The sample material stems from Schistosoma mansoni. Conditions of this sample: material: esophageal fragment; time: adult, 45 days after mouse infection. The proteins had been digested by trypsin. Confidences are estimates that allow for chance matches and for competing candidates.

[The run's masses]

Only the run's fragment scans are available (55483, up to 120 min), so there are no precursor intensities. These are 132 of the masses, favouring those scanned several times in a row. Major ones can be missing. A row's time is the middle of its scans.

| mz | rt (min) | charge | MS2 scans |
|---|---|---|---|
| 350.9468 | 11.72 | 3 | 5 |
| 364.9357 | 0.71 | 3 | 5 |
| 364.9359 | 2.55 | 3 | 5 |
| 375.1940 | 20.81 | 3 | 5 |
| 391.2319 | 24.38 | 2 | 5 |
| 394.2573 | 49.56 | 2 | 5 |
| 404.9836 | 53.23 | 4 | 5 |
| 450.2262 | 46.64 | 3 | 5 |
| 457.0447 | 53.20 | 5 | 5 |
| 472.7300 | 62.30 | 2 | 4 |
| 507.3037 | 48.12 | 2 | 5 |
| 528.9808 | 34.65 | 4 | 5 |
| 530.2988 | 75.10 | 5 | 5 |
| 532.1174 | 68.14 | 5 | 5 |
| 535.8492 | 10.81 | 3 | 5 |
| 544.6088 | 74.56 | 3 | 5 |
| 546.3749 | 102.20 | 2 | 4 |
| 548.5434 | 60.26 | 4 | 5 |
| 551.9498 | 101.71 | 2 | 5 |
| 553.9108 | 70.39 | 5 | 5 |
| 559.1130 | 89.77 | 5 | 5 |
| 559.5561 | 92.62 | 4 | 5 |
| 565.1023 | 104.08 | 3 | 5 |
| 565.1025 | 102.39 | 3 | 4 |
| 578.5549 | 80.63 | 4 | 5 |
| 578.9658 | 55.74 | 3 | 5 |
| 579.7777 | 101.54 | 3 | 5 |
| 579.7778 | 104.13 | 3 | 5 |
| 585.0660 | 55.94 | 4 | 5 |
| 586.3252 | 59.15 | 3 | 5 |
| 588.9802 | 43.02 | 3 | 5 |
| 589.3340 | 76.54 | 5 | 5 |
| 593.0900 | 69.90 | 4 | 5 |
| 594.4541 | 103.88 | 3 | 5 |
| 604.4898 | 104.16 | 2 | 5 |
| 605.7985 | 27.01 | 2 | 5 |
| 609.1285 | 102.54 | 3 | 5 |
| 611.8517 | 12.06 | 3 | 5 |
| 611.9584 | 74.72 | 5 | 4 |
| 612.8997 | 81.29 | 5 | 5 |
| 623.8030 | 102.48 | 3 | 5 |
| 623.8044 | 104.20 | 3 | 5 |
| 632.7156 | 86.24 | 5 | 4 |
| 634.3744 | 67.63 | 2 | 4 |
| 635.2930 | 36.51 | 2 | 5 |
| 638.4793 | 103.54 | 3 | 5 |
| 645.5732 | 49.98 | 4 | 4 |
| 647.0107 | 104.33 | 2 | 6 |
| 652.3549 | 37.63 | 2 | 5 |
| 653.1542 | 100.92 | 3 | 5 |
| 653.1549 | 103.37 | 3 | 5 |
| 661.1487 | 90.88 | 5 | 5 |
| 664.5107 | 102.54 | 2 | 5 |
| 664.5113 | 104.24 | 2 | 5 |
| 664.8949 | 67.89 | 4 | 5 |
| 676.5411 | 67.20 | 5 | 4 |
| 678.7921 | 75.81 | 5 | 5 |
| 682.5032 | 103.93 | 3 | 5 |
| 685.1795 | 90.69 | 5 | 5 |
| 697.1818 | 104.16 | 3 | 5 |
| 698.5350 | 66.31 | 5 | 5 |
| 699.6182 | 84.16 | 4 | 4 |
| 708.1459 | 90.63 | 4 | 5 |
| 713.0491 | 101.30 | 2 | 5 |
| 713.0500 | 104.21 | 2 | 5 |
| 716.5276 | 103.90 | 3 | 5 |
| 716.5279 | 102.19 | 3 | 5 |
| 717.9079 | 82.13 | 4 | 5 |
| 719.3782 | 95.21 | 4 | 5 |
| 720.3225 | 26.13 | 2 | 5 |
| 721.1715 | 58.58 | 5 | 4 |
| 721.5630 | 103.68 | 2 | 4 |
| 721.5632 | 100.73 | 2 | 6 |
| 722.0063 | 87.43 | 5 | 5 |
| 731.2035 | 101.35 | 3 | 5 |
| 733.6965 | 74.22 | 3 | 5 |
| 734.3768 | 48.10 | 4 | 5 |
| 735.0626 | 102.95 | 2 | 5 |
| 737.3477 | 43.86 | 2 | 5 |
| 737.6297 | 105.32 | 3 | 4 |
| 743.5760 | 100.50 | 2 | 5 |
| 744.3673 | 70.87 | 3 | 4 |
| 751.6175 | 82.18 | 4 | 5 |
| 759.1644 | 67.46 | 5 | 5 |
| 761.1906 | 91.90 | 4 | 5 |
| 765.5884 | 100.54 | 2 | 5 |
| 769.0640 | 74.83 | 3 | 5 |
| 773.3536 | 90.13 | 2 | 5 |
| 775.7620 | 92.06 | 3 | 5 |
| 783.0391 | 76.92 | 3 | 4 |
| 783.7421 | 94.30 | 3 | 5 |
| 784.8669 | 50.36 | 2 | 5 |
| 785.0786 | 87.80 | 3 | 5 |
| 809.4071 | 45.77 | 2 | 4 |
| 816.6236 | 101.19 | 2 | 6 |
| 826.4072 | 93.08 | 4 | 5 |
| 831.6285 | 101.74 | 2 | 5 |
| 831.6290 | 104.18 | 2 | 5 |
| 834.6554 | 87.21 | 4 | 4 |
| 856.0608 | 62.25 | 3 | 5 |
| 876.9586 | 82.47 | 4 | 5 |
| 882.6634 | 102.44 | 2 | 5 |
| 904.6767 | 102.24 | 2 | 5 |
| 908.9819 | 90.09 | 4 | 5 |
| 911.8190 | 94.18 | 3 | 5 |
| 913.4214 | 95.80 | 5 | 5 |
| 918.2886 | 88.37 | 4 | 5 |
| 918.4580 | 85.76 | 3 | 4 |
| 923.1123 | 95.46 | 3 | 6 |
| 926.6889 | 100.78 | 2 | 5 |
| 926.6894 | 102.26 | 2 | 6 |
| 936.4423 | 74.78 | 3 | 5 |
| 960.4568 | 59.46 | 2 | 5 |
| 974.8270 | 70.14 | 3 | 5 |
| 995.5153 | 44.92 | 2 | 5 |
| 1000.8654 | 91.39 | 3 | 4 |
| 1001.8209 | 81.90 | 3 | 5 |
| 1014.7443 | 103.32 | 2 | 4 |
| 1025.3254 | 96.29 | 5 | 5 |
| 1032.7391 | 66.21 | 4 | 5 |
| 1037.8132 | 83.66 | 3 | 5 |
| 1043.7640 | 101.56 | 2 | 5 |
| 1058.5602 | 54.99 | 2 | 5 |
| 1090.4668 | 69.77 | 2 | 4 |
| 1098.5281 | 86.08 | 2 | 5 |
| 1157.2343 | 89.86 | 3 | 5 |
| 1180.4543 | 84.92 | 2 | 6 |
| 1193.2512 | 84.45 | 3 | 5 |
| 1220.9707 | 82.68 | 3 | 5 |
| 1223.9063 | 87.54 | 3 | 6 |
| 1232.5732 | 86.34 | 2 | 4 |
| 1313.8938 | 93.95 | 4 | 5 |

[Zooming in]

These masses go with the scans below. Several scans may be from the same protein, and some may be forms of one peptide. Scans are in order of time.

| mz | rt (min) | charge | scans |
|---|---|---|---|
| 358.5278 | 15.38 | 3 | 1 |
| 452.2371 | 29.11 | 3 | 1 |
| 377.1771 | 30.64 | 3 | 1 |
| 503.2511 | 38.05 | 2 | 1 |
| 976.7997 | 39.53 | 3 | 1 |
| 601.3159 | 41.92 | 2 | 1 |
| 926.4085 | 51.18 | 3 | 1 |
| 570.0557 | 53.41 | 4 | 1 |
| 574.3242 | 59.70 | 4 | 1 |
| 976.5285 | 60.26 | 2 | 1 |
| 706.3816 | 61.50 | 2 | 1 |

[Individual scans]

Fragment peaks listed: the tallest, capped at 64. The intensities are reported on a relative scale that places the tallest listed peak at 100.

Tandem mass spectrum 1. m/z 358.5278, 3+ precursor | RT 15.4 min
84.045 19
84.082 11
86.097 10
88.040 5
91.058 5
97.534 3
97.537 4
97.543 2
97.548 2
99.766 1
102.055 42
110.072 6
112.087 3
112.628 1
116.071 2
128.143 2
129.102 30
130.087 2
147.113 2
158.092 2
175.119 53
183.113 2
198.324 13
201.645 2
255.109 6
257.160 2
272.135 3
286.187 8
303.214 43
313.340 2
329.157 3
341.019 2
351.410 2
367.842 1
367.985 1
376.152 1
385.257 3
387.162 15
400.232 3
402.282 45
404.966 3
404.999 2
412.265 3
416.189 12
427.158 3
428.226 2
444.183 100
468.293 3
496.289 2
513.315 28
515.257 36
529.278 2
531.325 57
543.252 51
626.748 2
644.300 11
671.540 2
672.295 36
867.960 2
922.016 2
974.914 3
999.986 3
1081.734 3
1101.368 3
Proposed peptide: DRDGVEVKR
Est. probability: 0.99
Explained peaks:
imm E-H2O	84.045
imm K-NH3	84.082
a1	88.040
imm E	102.055
imm R-NH3	112.087
y1-NH3	158.092
y1	175.119
y3(2+)	201.645
b2-NH3	255.109
y4-H2O(2+)	257.160
b2	272.135
y2-NH3	286.187
y2	303.214
int(RDG)	329.157
y3-NH3	385.257
b3	387.162
y3	402.282
a4	416.189
b4-NH3	427.158
int(RDGV)	428.226
b4	444.183
y4-H2O	513.315
a5	515.257
y4	531.325
b5	543.252
a6	644.300
b6	672.295

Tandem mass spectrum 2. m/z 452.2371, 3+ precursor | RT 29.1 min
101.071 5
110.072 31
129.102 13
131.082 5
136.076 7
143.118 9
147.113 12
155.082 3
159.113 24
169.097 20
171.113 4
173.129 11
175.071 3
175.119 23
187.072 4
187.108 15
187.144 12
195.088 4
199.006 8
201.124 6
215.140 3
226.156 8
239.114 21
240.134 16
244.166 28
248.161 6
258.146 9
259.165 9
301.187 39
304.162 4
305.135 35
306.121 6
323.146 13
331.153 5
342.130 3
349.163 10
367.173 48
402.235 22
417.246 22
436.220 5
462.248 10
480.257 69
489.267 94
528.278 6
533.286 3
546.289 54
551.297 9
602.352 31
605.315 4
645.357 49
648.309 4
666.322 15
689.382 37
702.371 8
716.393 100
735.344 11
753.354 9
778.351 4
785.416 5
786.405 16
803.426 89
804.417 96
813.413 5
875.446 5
Proposed peptide: HTQLADSLSTGPK
Est. probability: 0.99
Explained peaks:
imm Q	101.071
imm H	110.072
y1-H2O	129.102
y1	147.113
int(GP)	155.082
int(SL-CO)	173.129
int(AD)	187.072
int(SL)	201.124
y2-H2O	226.156
b2	239.114
y2	244.166
y3	301.187
b3-H2O	349.163
b3	367.173
y4	402.235
b4-H2O	462.248
b4	480.257
y5	489.267
b5-H2O	533.286
b5	551.297
y6	602.352
b6-H2O	648.309
b6	666.322
y7	689.382
b7-H2O	735.344
b7	753.354
y8-H2O	786.405
y8	804.417
y9	875.446

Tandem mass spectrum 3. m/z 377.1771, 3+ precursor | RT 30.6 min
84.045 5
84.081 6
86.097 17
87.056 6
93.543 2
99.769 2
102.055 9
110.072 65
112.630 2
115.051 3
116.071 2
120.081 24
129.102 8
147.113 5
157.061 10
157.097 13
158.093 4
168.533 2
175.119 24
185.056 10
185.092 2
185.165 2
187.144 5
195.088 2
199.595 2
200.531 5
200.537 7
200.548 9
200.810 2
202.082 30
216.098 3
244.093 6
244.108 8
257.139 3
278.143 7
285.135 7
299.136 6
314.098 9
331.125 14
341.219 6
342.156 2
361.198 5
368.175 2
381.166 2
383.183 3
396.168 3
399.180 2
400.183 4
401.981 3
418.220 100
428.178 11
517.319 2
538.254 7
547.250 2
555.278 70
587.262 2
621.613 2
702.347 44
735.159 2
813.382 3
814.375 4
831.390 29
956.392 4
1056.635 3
Proposed peptide: PSNEFHGWR
Est. probability: 0.99
Explained peaks:
imm E-H2O	84.045
imm N	87.056
imm E	102.055
imm H	110.072
imm F	120.081
a2	157.097
y1-NH3	158.093
y1	175.119
b2	185.092
int(HG)	195.088
int(SN)	202.082
int(NE-CO)	216.098
int(NE)	244.093
int(GW)	244.108
int(FH-CO)	257.139
y4(2+)	278.143
int(FH)	285.135
b3	299.136
int(SNE)	331.125
int(FHG)	342.156
y2	361.198
int(HGW)	381.166
a4	400.183
y3	418.220
b4	428.178
y4-NH3	538.254
y4	555.278
y5	702.347
y6-H2O	813.382
y6	831.390

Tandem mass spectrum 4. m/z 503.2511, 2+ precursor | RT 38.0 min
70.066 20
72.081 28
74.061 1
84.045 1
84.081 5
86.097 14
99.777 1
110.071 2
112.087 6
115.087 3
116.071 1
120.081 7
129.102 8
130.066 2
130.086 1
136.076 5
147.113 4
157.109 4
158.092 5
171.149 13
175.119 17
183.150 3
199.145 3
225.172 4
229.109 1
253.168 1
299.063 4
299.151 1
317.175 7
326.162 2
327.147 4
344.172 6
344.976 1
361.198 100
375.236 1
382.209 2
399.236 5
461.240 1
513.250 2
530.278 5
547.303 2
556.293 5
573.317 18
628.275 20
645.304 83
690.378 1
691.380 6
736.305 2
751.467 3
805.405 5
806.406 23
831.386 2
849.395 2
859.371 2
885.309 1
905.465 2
Proposed peptide: RLEMDWR
Est. probability: 0.99
Explained peaks:
imm E-H2O	84.045
imm L/I	86.097
imm R-NH3	112.087
y1-H2O	157.109
y1-NH3	158.092
y1	175.119
b2-NH3	253.168
y2-NH3	344.172
y2	361.198
b3-NH3	382.209
b3	399.236
b4-NH3	513.250
b4	530.278
b5-NH3	628.275
b5	645.304
y5	736.305
b6	831.386
y6	849.395

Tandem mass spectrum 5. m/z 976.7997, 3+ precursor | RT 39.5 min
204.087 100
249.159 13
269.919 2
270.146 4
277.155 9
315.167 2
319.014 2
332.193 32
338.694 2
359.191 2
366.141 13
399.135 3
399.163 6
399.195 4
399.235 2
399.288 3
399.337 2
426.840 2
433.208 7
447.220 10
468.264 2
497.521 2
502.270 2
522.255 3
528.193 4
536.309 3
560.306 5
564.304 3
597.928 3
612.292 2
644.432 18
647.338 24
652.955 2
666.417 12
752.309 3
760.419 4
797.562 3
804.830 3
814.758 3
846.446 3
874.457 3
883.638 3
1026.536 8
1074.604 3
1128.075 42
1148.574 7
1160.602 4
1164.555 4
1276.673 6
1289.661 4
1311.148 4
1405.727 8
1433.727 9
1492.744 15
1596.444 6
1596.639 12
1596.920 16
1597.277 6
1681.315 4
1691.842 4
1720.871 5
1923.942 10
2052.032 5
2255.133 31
Proposed peptide: IYSSLAQTDKANLSLDGQK carrying about 876 Da of N-glycan of unsettled composition
Est. probability: 0.90
Explained peaks:
ox HexNAc	204.087
a2	249.159
b2	277.155
y3-NH3	315.167
y3	332.193
int(SSLA)	359.191
ox HexHexNAc	366.141
b4-H2O	433.208
y4	447.220
ox Hex2HexNAc	528.193
a5	536.309
y5	560.306
b5	564.304
y6	647.338
y7	760.419
b8-H2O	846.446
y8	874.457
Y0(2+)	1026.536
Y1(2+)	1128.075
b11-H2O	1160.602
y12	1289.661
b13	1405.727
b14	1492.744
b16	1720.871
Y0	2052.032
Y1	2255.133

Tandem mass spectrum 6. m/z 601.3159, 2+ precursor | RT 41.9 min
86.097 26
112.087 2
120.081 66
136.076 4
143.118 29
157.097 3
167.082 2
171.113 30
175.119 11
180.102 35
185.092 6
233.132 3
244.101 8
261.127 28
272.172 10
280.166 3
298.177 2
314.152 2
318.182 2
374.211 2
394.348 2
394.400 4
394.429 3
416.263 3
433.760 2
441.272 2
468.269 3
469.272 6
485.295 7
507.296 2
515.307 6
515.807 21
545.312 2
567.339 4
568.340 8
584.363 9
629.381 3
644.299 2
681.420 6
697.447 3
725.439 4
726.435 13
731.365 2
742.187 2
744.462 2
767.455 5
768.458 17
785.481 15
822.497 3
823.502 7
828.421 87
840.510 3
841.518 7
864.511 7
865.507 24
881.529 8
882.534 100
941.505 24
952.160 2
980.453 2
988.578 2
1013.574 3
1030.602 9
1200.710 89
Proposed peptide: IM[+15.9949]IPEGEQLR
Est. probability: 0.99
Explained peaks:
imm L/I	86.097
imm R-NH3	112.087
y1	175.119
a2	233.132
b2	261.127
b3	374.211
y3	416.263
y6	731.365
y7	828.421
y8	941.505

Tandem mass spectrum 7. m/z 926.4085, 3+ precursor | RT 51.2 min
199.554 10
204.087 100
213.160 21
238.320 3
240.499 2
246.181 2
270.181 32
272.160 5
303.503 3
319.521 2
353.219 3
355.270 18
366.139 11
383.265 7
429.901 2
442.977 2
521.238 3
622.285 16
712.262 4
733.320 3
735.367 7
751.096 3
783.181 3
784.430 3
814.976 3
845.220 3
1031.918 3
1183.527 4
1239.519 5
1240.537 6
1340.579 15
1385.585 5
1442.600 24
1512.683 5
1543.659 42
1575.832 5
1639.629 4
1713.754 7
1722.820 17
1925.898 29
Proposed peptide: no confident match

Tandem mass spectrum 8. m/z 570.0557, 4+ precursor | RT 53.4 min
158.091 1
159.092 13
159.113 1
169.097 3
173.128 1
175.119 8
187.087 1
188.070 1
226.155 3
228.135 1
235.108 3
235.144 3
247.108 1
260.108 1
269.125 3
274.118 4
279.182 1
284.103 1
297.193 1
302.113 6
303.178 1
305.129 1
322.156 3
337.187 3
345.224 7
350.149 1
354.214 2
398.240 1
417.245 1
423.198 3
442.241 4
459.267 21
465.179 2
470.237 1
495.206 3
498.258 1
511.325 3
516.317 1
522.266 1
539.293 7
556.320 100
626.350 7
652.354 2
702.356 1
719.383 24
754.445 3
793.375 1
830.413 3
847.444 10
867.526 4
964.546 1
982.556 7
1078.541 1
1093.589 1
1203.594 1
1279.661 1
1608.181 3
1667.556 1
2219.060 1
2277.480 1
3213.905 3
Proposed peptide: KPATIDKIDWYVQYPNGIR
Est. probability: 0.99
Explained peaks:
y1-NH3	158.091
imm W	159.092
int(PA)	169.097
y1	175.119
b2	226.155
int(VQ)	228.135
int(PNG)	269.125
int(DW-CO)	274.118
b3-H2O	279.182
b3	297.193
int(DW)	302.113
int(WY-CO)	322.156
y3	345.224
int(WY)	350.149
b4	398.240
y4-NH3	442.241
y4	459.267
int(DWY)	465.179
int(PATID)	498.258
b5	511.325
y5-NH3	539.293
y5	556.320
b6	626.350
y6-NH3	702.356
y6	719.383
b7	754.445
y7-NH3	830.413
y7	847.444
b8	867.526
b9-H2O	964.546
b9	982.556

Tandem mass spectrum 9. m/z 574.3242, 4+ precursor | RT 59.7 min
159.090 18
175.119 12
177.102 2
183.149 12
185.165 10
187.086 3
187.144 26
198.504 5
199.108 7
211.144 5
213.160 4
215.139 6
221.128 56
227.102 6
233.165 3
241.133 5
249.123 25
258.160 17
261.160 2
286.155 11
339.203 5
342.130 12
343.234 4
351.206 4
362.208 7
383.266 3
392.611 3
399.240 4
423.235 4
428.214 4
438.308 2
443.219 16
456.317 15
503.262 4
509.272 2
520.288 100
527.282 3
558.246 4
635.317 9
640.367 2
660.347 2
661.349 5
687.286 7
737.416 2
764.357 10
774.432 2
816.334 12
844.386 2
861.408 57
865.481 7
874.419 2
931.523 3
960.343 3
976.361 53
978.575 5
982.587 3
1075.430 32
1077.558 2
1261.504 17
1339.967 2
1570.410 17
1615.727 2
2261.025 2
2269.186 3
Proposed peptide: TIKLPSDKVPIQLPEDPFTR
Est. probability: 0.99
Explained peaks:
y1	175.119
a2	187.144
b2	215.139
int(PIQ)	339.203
int(PED)	342.130
b3	343.234
y3	423.235
int(PSDK)	428.214
b4-H2O	438.308
b4	456.317
y4-NH3	503.262
y4	520.288
int(PSDKV)	527.282
y5	635.317
b7-H2O	737.416
y6	764.357
y7-NH3	844.386
y7	861.408
b9	982.587
Probable co-eluting peptide: TFLVWVC[+57.0215]EEDHMR [z=3] - b2 249.123, b3 362.208, y3 443.219, y4 558.246, y5 687.286, y6 816.334, y7 976.361, y8 1075.430, y9 1261.504

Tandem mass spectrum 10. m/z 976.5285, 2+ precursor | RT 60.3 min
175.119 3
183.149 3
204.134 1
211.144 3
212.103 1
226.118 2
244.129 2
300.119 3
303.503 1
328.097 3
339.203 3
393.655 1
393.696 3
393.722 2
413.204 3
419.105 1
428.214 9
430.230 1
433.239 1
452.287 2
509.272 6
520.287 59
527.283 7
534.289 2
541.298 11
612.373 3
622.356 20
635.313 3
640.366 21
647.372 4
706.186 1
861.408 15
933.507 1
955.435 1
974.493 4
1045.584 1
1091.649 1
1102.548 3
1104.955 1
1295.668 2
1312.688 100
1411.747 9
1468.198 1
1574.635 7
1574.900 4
Compared with scan 9, the neutral mass is about 342.23 Da lighter. Recurring here: that scan's y1, y4, y5 and y7. Moved by the same mass: that scan's b9 to 640.366 (b6 here).
Proposed peptide: LPSDKVPIQLPEDPFTR
Est. probability: 0.99
Explained peaks:
y1	175.119
a2	183.149
b2	211.144
int(DK)	244.129
int(PSD)	300.119
int(PIQ)	339.203
b4	413.204
int(PSDK)	428.214
int(SDKV)	430.230
int(PIQL)	452.287
y4	520.287
int(PSDKV)	527.283
b5	541.298
a6	612.373
b6-H2O	622.356
y5	635.313
b6	640.366
y7	861.408
y8	974.493
b10	1091.649
y9	1102.548
y11-NH3	1295.668
y11	1312.688
y12	1411.747

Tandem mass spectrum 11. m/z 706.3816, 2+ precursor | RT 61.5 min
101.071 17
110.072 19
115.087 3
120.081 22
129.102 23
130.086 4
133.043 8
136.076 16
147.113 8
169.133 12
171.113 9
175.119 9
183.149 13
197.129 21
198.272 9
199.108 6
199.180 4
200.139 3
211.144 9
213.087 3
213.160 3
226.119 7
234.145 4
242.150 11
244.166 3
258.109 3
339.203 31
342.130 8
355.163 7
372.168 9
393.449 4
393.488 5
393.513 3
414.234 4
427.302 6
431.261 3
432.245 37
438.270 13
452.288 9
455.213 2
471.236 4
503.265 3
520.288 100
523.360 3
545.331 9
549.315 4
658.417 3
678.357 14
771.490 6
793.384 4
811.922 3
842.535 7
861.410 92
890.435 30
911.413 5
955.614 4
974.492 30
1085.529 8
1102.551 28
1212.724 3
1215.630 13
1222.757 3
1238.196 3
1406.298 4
Against scan 10, the neutral mass is about 540.29 Da lighter. Shared peaks include scan 10's y1, y4, y7, y8 and y9.
Proposed peptide: VPIQLPEDPFTR
Est. probability: 0.99
Explained peaks:
imm Q	101.071
imm F	120.081
a2	169.133
y1	175.119
int(PI-CO)	183.149
b2	197.129
int(PI)	211.144
int(DP)	213.087
int(IQ)	242.150
int(PIQ)	339.203
int(PED)	342.130
b4	438.270
int(PIQL)	452.288
int(LPED)	455.213
y4-NH3	503.265
y4	520.288
y7	861.410
y8	974.492
y9-NH3	1085.529
y9	1102.551
y10	1215.630

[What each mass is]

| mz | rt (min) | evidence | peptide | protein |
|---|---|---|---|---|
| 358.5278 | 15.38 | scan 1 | DRDGVEVKR | Basement membrane-specific heparan sulfate proteoglycan core protein (A0A5K4F322) |
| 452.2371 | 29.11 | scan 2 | HTQLADSLSTGPK | Basement membrane-specific heparan sulfate proteoglycan core protein (A0A5K4F322) |
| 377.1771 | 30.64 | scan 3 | PSNEFHGWR | Basement membrane-specific heparan sulfate proteoglycan core protein (A0A5K4F322) |
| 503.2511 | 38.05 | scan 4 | RLEMDWR | Basement membrane-specific heparan sulfate proteoglycan core protein (A0A5K4F322) |
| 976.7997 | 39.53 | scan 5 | IYSSLAQTDKANLSLDGQK plus an N-glycan near 876 Da; its composition is open | Basement membrane-specific heparan sulfate proteoglycan core protein (A0A5K4F322) |
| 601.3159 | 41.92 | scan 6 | IM[+15.9949]IPEGEQLR | Basement membrane-specific heparan sulfate proteoglycan core protein (A0A5K4F322) |
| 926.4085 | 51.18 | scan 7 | unlabelled | - |
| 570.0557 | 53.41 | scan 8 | KPATIDKIDWYVQYPNGIR | Basement membrane-specific heparan sulfate proteoglycan core protein (A0A5K4F322) |
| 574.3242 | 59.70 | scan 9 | TIKLPSDKVPIQLPEDPFTR | Basement membrane-specific heparan sulfate proteoglycan core protein (A0A5K4F322) |
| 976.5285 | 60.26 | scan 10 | LPSDKVPIQLPEDPFTR | Basement membrane-specific heparan sulfate proteoglycan core protein (A0A5K4F322) |
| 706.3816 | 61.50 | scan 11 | VPIQLPEDPFTR | Basement membrane-specific heparan sulfate proteoglycan core protein (A0A5K4F322) |

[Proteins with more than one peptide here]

- Scans 1, 2, 3, 4, 5, 6, 8, 9, 10 and 11: 10 peptides of Basement membrane-specific heparan sulfate proteoglycan core protein (A0A5K4F322). These scans cover residues 1998-2006, 2188-2194, 2222-2241, 2261-2270, 2279-2287, 2303-2321, 2379-2397 and 2402-2414 of its 6807 residues.